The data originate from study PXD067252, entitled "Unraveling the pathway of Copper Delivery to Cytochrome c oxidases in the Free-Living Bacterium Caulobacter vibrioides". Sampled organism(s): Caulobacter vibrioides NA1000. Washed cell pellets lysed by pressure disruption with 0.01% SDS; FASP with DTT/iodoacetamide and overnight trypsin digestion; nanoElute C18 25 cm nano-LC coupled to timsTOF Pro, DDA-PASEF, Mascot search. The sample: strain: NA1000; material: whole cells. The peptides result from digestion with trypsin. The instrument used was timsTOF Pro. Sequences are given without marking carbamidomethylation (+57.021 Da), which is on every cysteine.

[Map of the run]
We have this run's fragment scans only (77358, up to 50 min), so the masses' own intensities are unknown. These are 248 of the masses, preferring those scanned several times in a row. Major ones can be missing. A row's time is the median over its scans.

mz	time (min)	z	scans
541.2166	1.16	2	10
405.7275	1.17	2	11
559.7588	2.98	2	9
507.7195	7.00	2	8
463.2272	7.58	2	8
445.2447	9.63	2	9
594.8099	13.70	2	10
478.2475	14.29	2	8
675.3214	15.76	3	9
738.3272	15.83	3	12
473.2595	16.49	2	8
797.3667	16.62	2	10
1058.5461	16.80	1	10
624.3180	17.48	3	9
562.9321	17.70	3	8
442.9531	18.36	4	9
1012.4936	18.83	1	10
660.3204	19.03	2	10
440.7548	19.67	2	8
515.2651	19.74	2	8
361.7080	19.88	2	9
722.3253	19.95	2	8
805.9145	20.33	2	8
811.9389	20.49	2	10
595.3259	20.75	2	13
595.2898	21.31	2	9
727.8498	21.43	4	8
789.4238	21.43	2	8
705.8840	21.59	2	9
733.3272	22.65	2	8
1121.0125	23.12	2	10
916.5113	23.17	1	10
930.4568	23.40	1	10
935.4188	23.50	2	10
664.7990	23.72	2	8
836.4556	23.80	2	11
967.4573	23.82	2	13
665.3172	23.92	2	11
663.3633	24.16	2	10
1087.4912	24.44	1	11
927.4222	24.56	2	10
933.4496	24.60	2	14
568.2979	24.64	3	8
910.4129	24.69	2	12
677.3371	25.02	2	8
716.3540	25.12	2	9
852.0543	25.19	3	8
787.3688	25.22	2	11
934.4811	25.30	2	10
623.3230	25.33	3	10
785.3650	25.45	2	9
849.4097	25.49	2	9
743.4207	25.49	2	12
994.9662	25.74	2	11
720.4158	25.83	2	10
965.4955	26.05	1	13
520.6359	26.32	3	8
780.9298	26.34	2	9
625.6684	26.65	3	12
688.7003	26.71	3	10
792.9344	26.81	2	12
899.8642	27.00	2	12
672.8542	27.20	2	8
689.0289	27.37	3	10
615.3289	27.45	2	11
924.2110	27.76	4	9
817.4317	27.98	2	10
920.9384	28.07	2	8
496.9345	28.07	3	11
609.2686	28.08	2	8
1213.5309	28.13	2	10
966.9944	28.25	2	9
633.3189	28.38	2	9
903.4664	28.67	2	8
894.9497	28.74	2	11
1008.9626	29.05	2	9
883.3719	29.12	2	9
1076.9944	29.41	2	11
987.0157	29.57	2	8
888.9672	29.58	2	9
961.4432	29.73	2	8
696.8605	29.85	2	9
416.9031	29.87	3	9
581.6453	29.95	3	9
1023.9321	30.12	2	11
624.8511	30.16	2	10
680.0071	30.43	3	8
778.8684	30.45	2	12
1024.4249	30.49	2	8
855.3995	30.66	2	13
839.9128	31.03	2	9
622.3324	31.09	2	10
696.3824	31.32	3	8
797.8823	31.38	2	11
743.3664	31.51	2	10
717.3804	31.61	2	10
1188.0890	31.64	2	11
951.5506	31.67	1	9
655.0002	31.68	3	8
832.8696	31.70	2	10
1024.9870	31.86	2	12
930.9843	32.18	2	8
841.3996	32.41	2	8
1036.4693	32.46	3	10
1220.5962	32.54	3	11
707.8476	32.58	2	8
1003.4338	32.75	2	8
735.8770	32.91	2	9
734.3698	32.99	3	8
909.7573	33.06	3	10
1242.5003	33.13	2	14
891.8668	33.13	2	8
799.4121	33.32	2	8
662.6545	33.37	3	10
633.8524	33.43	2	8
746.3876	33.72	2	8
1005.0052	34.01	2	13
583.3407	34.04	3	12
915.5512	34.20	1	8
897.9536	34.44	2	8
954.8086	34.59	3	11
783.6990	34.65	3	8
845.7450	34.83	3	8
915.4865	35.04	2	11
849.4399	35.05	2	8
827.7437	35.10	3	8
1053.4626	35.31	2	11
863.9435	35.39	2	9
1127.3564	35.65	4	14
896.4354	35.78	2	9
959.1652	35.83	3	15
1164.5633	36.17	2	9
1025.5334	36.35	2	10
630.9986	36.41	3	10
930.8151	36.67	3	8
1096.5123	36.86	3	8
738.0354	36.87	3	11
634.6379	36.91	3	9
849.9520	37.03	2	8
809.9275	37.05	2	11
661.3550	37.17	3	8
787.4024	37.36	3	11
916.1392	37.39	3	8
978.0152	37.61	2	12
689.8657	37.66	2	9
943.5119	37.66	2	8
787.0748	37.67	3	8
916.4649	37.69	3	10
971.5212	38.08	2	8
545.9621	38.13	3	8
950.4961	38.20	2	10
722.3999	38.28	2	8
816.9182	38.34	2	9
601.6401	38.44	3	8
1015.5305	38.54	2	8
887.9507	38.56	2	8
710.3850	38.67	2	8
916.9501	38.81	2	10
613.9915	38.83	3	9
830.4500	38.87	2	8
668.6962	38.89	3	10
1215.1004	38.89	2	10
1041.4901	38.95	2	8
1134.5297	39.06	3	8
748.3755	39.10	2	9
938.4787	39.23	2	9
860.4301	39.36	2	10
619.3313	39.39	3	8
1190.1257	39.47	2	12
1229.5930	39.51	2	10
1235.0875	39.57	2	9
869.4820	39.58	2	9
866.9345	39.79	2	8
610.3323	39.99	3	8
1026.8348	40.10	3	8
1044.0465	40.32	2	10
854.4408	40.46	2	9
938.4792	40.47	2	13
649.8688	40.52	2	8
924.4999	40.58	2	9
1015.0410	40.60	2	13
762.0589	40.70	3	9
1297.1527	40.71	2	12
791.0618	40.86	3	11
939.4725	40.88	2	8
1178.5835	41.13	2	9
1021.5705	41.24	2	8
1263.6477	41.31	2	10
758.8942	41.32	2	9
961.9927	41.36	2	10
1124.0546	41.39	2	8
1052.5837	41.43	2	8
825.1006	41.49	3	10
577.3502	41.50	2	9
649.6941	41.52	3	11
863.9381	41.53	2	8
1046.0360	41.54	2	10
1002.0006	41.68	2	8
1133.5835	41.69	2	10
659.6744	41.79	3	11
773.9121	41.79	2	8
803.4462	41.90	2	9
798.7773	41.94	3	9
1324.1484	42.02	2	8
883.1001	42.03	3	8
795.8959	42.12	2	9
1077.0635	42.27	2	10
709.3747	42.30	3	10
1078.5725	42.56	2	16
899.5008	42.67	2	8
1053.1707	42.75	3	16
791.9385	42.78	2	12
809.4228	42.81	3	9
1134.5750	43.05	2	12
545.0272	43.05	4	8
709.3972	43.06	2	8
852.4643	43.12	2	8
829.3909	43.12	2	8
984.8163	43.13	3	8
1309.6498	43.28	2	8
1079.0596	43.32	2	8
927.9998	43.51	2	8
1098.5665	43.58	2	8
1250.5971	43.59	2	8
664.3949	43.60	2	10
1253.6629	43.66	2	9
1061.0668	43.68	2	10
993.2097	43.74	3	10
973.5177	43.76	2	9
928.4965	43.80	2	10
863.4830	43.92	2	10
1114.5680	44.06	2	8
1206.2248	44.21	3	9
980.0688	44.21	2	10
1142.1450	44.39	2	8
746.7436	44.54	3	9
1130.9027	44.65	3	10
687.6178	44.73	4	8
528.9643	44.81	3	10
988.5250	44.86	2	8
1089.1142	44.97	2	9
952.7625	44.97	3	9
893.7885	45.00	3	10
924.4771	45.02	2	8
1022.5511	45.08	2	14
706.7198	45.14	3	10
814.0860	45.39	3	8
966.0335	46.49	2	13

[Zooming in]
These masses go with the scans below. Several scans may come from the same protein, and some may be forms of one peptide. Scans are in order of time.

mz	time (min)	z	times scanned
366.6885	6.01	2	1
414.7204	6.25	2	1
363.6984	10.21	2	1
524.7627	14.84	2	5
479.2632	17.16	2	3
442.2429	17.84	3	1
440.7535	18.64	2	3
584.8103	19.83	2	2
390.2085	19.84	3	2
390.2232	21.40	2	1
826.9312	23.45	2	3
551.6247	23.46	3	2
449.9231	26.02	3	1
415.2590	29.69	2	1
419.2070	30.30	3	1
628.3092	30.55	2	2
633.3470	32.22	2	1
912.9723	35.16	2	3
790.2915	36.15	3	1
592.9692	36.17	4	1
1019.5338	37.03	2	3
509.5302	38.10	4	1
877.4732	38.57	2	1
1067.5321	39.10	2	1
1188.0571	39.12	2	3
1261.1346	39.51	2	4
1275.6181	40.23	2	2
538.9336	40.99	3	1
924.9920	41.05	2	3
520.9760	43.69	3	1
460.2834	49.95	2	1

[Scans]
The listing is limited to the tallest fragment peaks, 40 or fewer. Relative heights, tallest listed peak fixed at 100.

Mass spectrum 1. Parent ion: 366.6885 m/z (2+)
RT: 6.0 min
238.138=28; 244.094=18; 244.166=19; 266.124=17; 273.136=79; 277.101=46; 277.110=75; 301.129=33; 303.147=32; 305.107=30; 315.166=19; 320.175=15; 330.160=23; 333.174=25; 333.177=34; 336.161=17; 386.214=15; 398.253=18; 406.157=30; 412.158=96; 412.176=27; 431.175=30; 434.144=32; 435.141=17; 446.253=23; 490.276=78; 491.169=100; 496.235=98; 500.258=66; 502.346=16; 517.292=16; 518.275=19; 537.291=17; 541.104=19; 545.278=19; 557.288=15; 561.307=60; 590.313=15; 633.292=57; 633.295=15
Fragment ions: none made
Match: no peptide assigned

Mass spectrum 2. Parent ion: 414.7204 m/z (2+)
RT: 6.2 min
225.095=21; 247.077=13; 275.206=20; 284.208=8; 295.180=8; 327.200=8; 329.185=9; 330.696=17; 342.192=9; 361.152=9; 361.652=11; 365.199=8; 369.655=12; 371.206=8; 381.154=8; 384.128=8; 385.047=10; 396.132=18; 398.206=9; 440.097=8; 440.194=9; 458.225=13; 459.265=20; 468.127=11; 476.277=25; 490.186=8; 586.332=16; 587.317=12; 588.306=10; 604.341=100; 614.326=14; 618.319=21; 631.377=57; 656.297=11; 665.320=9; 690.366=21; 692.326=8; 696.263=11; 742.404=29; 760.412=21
Fragment ions: b2 225.095, y6^2 371.206, b4 440.194, y4-17 459.265, y4 476.277, y5-18 586.332, y5-17 587.317, y5 604.341
Match: SHQSLTR, probability 99%

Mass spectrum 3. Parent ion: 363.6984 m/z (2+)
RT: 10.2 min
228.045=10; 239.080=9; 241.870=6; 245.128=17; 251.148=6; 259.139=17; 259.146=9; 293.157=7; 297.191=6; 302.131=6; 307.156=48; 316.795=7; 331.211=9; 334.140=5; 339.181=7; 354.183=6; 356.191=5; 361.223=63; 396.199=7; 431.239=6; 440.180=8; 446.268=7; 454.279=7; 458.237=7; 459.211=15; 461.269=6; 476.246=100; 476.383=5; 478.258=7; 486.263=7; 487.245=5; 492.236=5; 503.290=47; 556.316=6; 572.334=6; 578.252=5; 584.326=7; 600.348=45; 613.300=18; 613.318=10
Fragment ions: y5 461.269
Match: AHGGAVKS, probability 50%

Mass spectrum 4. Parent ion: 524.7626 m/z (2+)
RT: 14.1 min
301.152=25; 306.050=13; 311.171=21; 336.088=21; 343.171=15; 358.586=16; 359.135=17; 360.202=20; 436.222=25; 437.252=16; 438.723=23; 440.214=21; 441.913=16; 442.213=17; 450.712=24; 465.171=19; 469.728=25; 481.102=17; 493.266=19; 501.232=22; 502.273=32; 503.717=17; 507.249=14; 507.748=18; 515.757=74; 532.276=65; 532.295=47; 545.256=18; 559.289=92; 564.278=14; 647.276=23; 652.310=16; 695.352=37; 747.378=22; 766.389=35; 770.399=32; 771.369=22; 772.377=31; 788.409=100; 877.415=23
Fragment ions: y4 502.273, p-18^2 515.757, y5 559.289, y7-18 770.399, y7-17 771.369, y7 788.409
Match: LM(ox)TQGQQAR, probability 90%

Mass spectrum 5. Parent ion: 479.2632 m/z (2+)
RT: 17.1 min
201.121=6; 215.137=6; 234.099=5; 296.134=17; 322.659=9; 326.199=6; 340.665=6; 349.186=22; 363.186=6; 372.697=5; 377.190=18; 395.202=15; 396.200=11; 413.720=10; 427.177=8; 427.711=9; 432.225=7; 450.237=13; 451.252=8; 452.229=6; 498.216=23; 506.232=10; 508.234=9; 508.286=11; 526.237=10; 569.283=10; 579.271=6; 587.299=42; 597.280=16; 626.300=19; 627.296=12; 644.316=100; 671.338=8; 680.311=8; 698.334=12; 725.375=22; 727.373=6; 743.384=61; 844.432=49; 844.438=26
Fragment ions: y2-17 201.121, b2 215.137, internal GHT 296.134, y6^2 322.659, y3 349.186, y7-18^2 363.186, internal TVGH 395.202, internal GHTM 427.177, y4-18 432.225, y4 450.237, b5 508.286, y5-18 569.283, y5 587.299, y6-18 626.300, y6-17 627.296, y6 644.316, y7-18 725.375, y7 743.384, y8 844.432
Match: LTVGHTMAK, probability 99%

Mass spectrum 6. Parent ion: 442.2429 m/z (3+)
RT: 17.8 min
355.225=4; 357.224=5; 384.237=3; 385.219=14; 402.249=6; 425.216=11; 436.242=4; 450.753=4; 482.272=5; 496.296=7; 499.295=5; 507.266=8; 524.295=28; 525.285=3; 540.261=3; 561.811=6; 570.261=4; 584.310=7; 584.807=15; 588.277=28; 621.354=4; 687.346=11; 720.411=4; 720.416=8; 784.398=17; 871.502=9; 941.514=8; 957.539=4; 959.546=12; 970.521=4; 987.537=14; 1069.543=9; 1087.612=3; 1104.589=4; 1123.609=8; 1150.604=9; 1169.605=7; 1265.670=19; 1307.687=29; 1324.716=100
Fragment ions: a3 357.224, b3 385.219, y3 425.216, p-18^3 436.242, b7^2 450.753, internal VERP 482.272, b4-17 524.295, y9^2 584.807, y4 588.277, y5 687.346, b6-17 720.416, y6 784.398, a8 959.546, b8 987.537, y8 1069.543, b9 1150.604, p 1324.716
Match: RVERPVYSYR, probability 99%

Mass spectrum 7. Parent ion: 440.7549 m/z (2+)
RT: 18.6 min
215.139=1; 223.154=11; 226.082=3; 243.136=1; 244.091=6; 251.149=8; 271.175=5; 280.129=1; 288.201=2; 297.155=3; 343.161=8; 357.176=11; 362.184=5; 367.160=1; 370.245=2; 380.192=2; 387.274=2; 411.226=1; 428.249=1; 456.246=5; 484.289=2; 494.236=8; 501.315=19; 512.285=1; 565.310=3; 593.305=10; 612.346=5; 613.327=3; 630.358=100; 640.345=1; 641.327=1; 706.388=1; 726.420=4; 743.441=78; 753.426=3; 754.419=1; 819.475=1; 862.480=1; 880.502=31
Fragment ions: a2 223.154, internal EN-18 226.082, internal EN 244.091, b2 251.149, y2-17 271.175, y2 288.201, b5^2 297.155, internal ENV 343.161, internal IEN 357.176, b3-18 362.184, y3-17 370.245, b3 380.192, y3 387.274, internal IENV 456.246, y4-17 484.289, b4 494.236, y4 501.315, a5 565.310, b5 593.305, y5-18 612.346, y5-17 613.327, y5 630.358, b6 706.388, y6-17 726.420, y6 743.441, p 880.502
Match: HIENVIR, probability 99%

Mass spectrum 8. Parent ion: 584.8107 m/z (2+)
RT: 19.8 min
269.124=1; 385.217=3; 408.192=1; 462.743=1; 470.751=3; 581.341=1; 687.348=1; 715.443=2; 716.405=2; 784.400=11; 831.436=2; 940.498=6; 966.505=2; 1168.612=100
Compared with scan 6, the neutral mass is about 156.10 Da lighter. The peaks in common include that scan's y5 and y6. Moved by the same mass: scan 6's b8 to 831.436 (b7 here).
Fragment ions: b3 385.217, y3-17 408.192, y7^2 470.751, b5 581.341, y5 687.348, y6 784.400, b7 831.436, y7 940.498, p 1168.612
Match: VERPVYSYR, probability 99%

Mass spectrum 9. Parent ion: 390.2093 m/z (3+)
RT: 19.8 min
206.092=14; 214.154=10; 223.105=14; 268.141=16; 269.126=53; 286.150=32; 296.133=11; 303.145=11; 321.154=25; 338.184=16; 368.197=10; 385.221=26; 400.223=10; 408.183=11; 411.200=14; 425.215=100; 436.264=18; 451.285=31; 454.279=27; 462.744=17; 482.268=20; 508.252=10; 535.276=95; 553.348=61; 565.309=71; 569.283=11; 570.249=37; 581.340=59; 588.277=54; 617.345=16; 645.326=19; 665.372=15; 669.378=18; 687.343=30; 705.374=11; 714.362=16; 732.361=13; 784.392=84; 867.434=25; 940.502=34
Same neutral mass as scan 8, at another charge and at about the same time. The peaks in common include scan 8's b3, b5, y5, y6 and y7.
Fragment ions: internal ER-18 268.141, internal ER 286.150, y2-17 321.154, y2 338.184, b3-17 368.197, b3 385.221, y3-17 408.183, y3 425.215, a4 454.279, b4 482.268, y8^2 535.276, a5 553.348, b5 581.340, y4 588.277, y5 687.343, y6 784.392, y7 940.502
Match: VERPVYSYR, probability 99%

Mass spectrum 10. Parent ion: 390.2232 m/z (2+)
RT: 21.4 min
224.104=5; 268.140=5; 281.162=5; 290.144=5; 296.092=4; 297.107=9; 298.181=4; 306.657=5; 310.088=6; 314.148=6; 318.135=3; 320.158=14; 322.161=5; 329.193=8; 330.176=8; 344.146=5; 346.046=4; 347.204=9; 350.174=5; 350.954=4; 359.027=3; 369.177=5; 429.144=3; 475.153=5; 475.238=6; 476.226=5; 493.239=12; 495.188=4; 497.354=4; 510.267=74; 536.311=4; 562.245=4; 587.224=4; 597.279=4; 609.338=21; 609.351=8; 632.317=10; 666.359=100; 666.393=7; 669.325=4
Fragment ions: internal GVY 320.158, y3-18 329.193, y3-17 330.176, y3 347.204, y4-17 493.239, y4 510.267, y5 609.338, y6 666.359
Match: LGVYATR, probability 99%

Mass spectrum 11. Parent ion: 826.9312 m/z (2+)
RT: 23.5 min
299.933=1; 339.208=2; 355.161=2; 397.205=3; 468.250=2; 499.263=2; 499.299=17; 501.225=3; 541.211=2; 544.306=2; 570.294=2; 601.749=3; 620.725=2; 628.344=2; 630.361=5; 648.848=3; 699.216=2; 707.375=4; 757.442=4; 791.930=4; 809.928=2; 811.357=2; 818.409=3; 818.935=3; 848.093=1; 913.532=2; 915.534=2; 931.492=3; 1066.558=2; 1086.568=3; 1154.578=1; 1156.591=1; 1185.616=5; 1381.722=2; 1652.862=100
Fragment ions: b4 339.208, b5 468.250, y4 499.299, y5 628.344, y12-18^2 648.848, y13^2 707.375, p-17^2 818.409, y10-18 1066.558, b12 1154.578, y11 1185.616, p 1652.862
Match: APAVETGDGVKEPLNR, probability 90%

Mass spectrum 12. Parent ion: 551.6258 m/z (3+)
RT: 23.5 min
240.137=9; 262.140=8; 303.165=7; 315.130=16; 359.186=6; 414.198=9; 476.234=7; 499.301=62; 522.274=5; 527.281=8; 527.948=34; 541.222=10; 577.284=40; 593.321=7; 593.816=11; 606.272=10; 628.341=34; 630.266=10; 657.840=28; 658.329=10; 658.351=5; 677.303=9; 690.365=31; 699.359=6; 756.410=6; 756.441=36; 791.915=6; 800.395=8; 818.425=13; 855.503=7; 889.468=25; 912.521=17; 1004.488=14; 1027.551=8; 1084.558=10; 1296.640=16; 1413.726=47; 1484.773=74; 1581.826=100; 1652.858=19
Fragment ions: b3 240.137, y4 499.301, y15^3 527.948, y11^2 593.321, y5 628.341, y12^2 657.840, y6 756.441, y7 855.503, y8 912.521, y9 1027.551, y10 1084.558, y12-18 1296.640, y13 1413.726, y14 1484.773, y15 1581.826, p 1652.858
Match: APAVETGDGVKEPLNR, probability 99%

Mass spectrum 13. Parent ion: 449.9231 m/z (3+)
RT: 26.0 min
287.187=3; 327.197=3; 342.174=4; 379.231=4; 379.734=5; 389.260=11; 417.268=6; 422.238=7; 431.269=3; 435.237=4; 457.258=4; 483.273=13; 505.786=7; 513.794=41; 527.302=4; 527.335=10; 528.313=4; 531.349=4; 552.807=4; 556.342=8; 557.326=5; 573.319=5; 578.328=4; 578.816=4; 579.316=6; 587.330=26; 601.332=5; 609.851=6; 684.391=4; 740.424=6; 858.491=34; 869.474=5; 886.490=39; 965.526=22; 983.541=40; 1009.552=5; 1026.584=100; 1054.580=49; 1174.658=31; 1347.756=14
Fragment ions: b4^2 287.187, b5-17^2 327.197, b6^2 379.231, a3 389.260, b3 417.268, b7-17^2 435.237, y8-18^2 457.258, b8-18^2 483.273, b4-17 556.342, y5-18 573.319, y10-18^2 587.330, b10^2 601.332, b6-17 740.424, b7-17 869.474, b7 886.490, b8-18 965.526, b8 983.541, b9 1054.580, p 1347.756
Match: RLFRPSEPAFK, probability 99%

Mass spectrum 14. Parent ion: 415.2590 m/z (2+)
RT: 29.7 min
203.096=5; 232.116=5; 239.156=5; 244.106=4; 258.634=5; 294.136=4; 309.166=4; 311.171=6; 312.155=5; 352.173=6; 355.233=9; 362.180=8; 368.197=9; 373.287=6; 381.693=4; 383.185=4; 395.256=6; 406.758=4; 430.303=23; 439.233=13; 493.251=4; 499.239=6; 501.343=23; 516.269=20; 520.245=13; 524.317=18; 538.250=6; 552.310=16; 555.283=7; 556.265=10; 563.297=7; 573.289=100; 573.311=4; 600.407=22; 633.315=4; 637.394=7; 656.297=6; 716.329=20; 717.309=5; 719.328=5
Fragment ions: b3-18 311.171, b3-17 312.155, internal AGLL 355.233, y3 373.287, b4-17 383.185, y4 430.303, b5-18 439.233, y5 501.343, b6-18 552.310, y6 600.407
Match: QTVAGLLK, probability 99%

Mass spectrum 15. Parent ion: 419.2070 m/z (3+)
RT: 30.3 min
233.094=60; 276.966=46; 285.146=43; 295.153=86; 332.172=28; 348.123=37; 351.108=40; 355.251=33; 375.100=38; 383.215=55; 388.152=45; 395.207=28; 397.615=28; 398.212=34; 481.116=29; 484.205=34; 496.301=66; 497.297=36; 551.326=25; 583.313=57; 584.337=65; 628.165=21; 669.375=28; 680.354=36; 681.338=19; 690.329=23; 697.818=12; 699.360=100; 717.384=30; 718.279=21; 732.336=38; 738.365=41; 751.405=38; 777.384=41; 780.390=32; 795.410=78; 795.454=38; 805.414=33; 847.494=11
Fragment ions: b2 233.094, y2-17 295.153, b3 348.123, y3 383.215, y7^2 398.212, y4 496.301, y6-18 680.354, y6-17 681.338, y7 795.410
Match: TMDIPDSLAHR, probability 99%

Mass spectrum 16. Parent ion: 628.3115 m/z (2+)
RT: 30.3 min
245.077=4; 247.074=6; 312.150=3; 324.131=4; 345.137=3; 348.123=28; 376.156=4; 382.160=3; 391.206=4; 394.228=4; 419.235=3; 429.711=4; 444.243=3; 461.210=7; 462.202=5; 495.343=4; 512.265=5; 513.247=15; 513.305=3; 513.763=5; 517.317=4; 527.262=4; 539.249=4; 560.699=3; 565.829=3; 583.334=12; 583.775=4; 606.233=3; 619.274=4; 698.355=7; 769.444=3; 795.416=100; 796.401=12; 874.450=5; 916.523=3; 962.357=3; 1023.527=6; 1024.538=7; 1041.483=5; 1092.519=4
Fragment ions: internal MD 247.074, b3 348.123, b4 461.210, y9^2 512.265, y5 583.334, y6 698.355, y7 795.416, y9 1023.527, y9 isotope 1024.538
Match: TMDIPDSLAHR, probability 99%

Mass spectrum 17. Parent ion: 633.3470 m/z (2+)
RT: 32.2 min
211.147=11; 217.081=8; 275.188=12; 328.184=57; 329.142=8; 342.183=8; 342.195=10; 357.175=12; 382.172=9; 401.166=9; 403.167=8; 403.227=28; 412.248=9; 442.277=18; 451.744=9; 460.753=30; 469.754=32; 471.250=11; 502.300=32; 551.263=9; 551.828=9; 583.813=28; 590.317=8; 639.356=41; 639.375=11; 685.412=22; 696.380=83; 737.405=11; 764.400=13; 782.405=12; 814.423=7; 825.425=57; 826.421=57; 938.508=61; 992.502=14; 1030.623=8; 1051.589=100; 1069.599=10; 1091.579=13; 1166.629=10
Fragment ions: b3 328.184, y3 403.227, y8-18^2 460.753, y8^2 469.754, y4 502.300, y10^2 583.813, y5 639.356, y6 696.380, b7 764.400, y7 825.425, y8 938.508, b9 992.502, y9 1051.589, b10 1091.579, y10 1166.629
Match: VDLLEGHVEVR, probability 99%

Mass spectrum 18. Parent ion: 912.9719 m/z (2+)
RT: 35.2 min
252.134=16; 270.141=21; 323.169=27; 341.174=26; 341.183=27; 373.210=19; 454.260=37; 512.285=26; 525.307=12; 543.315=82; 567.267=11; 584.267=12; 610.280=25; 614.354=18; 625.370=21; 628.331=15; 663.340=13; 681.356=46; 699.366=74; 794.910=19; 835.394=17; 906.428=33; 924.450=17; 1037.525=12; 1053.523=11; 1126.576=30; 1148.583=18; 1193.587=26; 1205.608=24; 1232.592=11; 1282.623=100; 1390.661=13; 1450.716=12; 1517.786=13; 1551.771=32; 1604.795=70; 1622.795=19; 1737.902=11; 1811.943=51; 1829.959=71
Fragment ions: internal APAT 341.183, b4 373.210, y6-18 525.307, y6 543.315, y7 614.354, b7 628.331, b8-18 681.356, b8 699.366, b12 1053.523, y13 1126.576, b14-18 1193.587, b15 1282.623, b17 1450.716, b18 1551.771, b19-18 1604.795, b19 1622.795
Match: TIASPSAAPADASAAPATAIA, probability 90%

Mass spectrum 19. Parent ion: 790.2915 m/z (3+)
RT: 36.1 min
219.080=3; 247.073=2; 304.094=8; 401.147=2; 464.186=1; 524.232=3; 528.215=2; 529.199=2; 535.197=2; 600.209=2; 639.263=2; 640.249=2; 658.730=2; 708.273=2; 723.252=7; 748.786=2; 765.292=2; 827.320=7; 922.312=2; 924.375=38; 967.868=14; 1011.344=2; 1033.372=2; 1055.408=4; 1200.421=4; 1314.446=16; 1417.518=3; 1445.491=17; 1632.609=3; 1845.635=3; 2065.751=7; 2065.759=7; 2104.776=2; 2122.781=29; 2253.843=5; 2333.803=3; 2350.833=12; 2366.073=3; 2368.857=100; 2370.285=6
Fragment ions: a2 219.080, b2 247.073, b3 304.094, internal DMPG 401.147, y4 524.232, y9^2 528.215, b11^2 600.209, y5 639.263, b13^2 723.252, y7 827.320, y8 924.375, y17^2 967.868, b9 1011.344, y18^2 1033.372, y9 1055.408, b12 1314.446, b13 1445.491, y14 1632.609, b17 1845.635, y18 2065.759, y19-18 2104.776, y19 2122.781, y20 2253.843, p 2368.857
Match: DMGMGNMHHGMDMPGMDMSMR, probability 99%

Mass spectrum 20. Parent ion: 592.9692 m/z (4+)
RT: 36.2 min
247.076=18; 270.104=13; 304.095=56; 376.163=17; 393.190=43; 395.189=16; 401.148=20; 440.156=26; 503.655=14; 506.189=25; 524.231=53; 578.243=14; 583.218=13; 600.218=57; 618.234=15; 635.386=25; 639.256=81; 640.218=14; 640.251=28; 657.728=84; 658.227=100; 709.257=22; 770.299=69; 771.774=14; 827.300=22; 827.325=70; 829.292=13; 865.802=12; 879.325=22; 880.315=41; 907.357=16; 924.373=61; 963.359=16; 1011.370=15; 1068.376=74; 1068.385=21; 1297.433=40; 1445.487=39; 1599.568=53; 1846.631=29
Same neutral mass as scan 19, in a different charge state and at about the same time. Recurring here: scan 19's b2, b3, b11^2, b13, y4, y5, y7 and y8.
Fragment ions: b2 247.076, b3 304.095, y3-17 376.163, y3 393.190, internal DMPG 401.148, b9^2 506.189, y4 524.231, b11^2 600.218, y5 639.256, b12^2 657.728, b12^2 isotope 658.227, y6 770.299, b14^2 771.774, y7 827.325, b16^2 865.802, y8-17 907.357, y8 924.373, b9 1011.370, b10 1068.385, b12-17 1297.433, b13 1445.487, b15 1599.568
Match: DMGMGNMHHGMDMPGMDMSMR, probability 99%

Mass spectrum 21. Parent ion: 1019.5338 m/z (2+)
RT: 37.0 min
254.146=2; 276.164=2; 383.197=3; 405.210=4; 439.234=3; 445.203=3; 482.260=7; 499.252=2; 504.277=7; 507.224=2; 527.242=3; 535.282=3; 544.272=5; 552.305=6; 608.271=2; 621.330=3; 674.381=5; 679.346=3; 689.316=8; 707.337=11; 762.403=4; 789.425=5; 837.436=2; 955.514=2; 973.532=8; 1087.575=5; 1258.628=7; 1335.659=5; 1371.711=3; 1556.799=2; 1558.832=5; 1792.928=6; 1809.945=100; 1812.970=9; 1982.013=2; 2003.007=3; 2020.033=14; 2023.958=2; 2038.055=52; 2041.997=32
Fragment ions: y2 276.164, b4 383.197, y3 405.210, b5 482.260, y4 504.277, b6-18 535.282, y6 674.381, b8-18 762.403, b9 837.436, y9-18 955.514, y9 973.532, y10 1087.575, y12 1258.628, y13 1371.711, y15 1556.799, y18-17 1792.928, y18 1809.945, p 2038.055
Match: EVPGVANLGNNPTTGLVETR, probability 99%

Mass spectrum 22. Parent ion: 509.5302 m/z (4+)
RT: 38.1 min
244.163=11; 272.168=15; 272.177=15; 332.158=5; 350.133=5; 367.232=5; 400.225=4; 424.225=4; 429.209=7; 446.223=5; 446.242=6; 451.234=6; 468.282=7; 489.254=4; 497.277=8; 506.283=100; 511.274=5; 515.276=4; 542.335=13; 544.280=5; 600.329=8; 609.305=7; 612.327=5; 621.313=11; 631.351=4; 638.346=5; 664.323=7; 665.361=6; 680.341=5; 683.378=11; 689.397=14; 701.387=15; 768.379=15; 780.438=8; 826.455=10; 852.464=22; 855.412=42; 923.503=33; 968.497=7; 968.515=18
Fragment ions: y2 272.168, internal SFD 350.133, internal PLGV 367.232, internal TDKT 446.223, y4-17 489.254, y4 506.283, b6 600.329, y5 621.313, b7-18 683.378, b7 701.387, y6 768.379, y7 855.412, y8 968.497
Match: AALTDKTPLGVISFDPHPR, probability 90%

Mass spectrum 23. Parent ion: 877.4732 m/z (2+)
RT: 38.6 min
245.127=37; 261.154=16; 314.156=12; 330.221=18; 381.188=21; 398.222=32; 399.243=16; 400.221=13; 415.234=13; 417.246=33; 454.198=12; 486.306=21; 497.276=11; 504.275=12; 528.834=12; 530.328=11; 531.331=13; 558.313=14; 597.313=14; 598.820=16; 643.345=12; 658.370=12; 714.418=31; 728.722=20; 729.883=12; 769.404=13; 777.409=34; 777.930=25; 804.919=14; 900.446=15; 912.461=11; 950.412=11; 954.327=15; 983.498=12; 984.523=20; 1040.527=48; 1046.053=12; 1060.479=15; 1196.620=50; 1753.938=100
Fragment ions: y2 261.154, y3-17 381.188, y3 398.222, internal PFIG 415.234, internal FIGV 417.246, y4 497.276, y12^2 598.820, b7 714.418, y15^2 777.409, y8 912.461, y9 983.498, y10 1040.527, y12 1196.620, p 1753.938
Match: LSPFIGVGAGTAWVHNK, probability 99%

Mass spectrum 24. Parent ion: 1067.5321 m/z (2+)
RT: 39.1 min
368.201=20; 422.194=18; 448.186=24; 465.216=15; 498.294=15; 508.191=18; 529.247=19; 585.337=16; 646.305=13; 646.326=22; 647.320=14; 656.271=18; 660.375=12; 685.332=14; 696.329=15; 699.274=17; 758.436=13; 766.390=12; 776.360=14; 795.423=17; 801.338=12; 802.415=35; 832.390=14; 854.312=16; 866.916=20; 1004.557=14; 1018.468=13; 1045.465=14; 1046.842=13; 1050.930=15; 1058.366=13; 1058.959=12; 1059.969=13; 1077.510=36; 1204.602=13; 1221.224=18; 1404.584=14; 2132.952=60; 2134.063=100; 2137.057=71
Fragment ions: none made
Match: none found

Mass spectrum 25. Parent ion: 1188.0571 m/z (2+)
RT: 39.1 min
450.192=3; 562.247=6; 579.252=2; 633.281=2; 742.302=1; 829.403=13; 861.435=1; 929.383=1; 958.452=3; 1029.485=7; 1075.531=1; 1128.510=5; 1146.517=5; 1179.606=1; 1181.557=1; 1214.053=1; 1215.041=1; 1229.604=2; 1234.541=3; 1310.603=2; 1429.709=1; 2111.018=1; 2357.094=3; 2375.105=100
Fragment ions: b4 450.192, y6 562.247, b5 579.252, y7 633.281, b6 742.302, y9 829.403, b8-17 929.383, y10 958.452, y11 1029.485, b10-18 1128.510, b10 1146.517, y13 1229.604, y15 1429.709, y21 2111.018, p 2375.105
Match: TYGQEYGFTVSIAEPVAGGDGEK, probability 99%

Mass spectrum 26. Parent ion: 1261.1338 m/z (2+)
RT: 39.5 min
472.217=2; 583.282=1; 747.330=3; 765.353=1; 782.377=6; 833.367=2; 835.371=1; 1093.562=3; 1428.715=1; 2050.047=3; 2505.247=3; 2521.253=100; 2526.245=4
Fragment ions: b5 472.217, b8-17 765.353, b8 782.377, y7 833.367, b11 1093.562, y13 1428.715, y19 2050.047, p 2521.253
Match: AQSNAPNVPLTPGVQTISPMPMDR, probability 60%

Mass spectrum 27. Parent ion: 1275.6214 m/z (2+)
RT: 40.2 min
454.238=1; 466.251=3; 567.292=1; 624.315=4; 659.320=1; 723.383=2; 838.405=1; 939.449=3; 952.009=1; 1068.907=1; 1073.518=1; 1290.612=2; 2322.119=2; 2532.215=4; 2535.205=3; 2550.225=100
Fragment ions: y5 567.292, y6 624.315, y7 723.383, y8 838.405, y9 939.449, y24 2322.119, p 2550.225
Match: LDWGSVTQNAGPAGGSITDVGTFSGR, probability 60%

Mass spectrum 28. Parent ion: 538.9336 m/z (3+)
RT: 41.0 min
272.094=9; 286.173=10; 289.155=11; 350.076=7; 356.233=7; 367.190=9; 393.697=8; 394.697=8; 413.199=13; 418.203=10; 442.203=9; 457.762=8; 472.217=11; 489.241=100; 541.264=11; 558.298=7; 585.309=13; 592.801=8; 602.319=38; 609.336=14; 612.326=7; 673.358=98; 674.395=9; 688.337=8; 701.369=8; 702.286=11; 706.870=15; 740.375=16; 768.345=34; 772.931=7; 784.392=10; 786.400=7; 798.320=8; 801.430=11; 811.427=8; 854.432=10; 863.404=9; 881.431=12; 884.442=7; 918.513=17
Fragment ions: y5-17 585.309, y5 602.319, y6 673.358
Match: KAGPCEEVAAELNAR, probability 55% or KAGPCEEVAALENAR, probability 5%
The order of two neighbouring residues is in doubt.

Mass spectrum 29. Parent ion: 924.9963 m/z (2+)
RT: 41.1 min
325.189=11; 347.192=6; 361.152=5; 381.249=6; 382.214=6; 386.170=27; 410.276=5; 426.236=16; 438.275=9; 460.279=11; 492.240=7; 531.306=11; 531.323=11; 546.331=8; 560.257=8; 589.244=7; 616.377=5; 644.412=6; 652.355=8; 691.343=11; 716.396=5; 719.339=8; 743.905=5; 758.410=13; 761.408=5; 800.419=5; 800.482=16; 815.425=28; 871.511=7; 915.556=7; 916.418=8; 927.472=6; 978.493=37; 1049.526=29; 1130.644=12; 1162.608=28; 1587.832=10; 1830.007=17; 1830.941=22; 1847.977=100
Fragment ions: y3 347.192, b5 386.170, y4 460.279, a8 691.343, b8 719.339, y9 915.556, b10-18 916.418, y11 1130.644
Match: AAGADGYLNTATVIAIAEK, probability 90%
Likely interfering peptide: LFTGPVAIAYGPDAVSAAK (2+, m/z 924.50): y6 546.331, y8 758.410, y9 815.425, y10 978.493, y11 1049.526, y12 1162.608

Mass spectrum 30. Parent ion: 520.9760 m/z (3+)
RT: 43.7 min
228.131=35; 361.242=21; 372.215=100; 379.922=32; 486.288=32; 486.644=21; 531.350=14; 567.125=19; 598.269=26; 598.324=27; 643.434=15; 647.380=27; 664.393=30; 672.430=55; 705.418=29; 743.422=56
Fragment ions: y4-17^2 228.131, b5 486.288, b8 743.422
Match: TLITGTGVFKALSPR, probability 60%

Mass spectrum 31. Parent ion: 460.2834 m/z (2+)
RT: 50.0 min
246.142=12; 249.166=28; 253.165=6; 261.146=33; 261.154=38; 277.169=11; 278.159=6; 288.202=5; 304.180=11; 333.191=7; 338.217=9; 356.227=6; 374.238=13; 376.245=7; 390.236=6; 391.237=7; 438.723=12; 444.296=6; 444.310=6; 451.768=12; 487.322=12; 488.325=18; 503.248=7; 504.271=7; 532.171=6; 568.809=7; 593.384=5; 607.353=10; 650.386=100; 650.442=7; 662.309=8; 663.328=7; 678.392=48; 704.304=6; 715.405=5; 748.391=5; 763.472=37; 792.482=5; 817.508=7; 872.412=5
Fragment ions: y2 261.154, y3-18 356.227, y3 374.238, internal IYI 390.236, p-17^2 451.768, y4 487.322, y5 650.386, y6 763.472
Match: GVIYIINK, probability 99%

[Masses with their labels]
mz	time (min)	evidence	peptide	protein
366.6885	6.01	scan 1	not assigned	-
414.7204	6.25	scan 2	SHQSLTR	Uncharacterized protein (A0A0H3C734)
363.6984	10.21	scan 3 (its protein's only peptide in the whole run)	AHGGAVKS (only a guess)	AraC family transcriptional regulator (A0A290MJ09), if the peptide is right (rests on one peptide)
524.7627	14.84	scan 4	LM(ox)TQGQQAR	Riboflavin biosynthesis protein (A0A0H3C659)
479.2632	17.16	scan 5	LTVGHTMAK	Multicopper oxidase PcoA (A0A0H3C598)
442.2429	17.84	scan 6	RVERPVYSYR	ccoN
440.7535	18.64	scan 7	HIENVIR	ccoN
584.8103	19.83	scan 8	VERPVYSYR	ccoN
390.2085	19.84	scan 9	VERPVYSYR	ccoN
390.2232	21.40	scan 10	LGVYATR	Riboflavin biosynthesis protein (A0A0H3C659)
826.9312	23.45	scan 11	APAVETGDGVKEPLNR	Peptidoglycan-associated outer membrane lipoprotein (A0A0H3C7T2)
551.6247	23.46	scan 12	APAVETGDGVKEPLNR	Peptidoglycan-associated outer membrane lipoprotein (A0A0H3C7T2)
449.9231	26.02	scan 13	RLFRPSEPAFK	Riboflavin biosynthesis protein (A0A0H3C659)
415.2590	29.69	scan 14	QTVAGLLK	Multicopper oxidase PcoA (A0A0H3C598)
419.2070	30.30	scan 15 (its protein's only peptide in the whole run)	TMDIPDSLAHR	Tryptophan halogenase (A0A0H3C8I7) (rests on one peptide)
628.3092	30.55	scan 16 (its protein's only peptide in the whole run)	TMDIPDSLAHR	Tryptophan halogenase (A0A0H3C8I7) (rests on one peptide)
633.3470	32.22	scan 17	VDLLEGHVEVR	FecR family protein (A0A0H3C798)
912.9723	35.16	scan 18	TIASPSAAPADASAAPATAIA	ccoN
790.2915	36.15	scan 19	DMGMGNMHHGMDMPGMDMSMR	Multicopper oxidase PcoA (A0A0H3C598)
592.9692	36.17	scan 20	DMGMGNMHHGMDMPGMDMSMR	Multicopper oxidase PcoA (A0A0H3C598)
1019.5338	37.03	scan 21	EVPGVANLGNNPTTGLVETR	Riboflavin biosynthesis protein (A0A0H3C659)
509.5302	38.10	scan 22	AALTDKTPLGVISFDPHPR	Riboflavin biosynthesis protein (A0A0H3C659)
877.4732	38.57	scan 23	LSPFIGVGAGTAWVHNK	Peptidoglycan-associated outer membrane lipoprotein (A0A0H3C7T2)
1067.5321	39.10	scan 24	not assigned	-
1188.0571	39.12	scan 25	TYGQEYGFTVSIAEPVAGGDGEK	Riboflavin biosynthesis protein (A0A0H3C659)
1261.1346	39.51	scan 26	AQSNAPNVPLTPGVQTISPMPMDR (uncertain)	Multicopper oxidase PcoA (A0A0H3C598), if the peptide is right
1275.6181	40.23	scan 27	LDWGSVTQNAGPAGGSITDVGTFSGR (uncertain)	Peptidoglycan-associated outer membrane lipoprotein (A0A0H3C7T2), if the peptide is right
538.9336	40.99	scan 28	KAGPCEEVAAELNAR (uncertain)	D-xylose 1-dehydrogenase (A0A290MWL3), if the peptide is right
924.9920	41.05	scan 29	AAGADGYLNTATVIAIAEK	Methyltransferase (A0A0H3CA74)
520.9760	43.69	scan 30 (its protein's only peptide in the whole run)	TLITGTGVFKALSPR (uncertain)	Thioesterase (A0A258D8M8), if the peptide is right (rests on one peptide)
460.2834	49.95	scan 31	GVIYIINK	rpmJ

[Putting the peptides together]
- Scans 4, 10, 13, 21, 22 and 25: 6 peptides of Riboflavin biosynthesis protein (CCNA_00740, A0A0H3C659). These scans cover residues 43-81, 143-165, 224-230 and 238-257 of its 313 residues.
- Scans 5, 14, 19 and 20: 3 peptides of Multicopper oxidase PcoA (CCNA_01015, A0A0H3C598). These scans cover residues 46-54, 201-208 and 361-381 of its 561 residues. Scan 26 may belong here too.
- Scans 6, 7, 8, 9 and 18: 4 peptides of cytochrome-c oxidase (ccoN, A0A0H3C9F7). These scans cover residues 299-308, 501-507 and 528-548 of its 548 residues.
- Scans 11, 12 and 23: 2 peptides of Peptidoglycan-associated outer membrane lipoprotein (CCNA_00784, A0A0H3C7T2). These scans cover residues 144-160 and 383-398 of its 407 residues. Scan 27 may belong here too.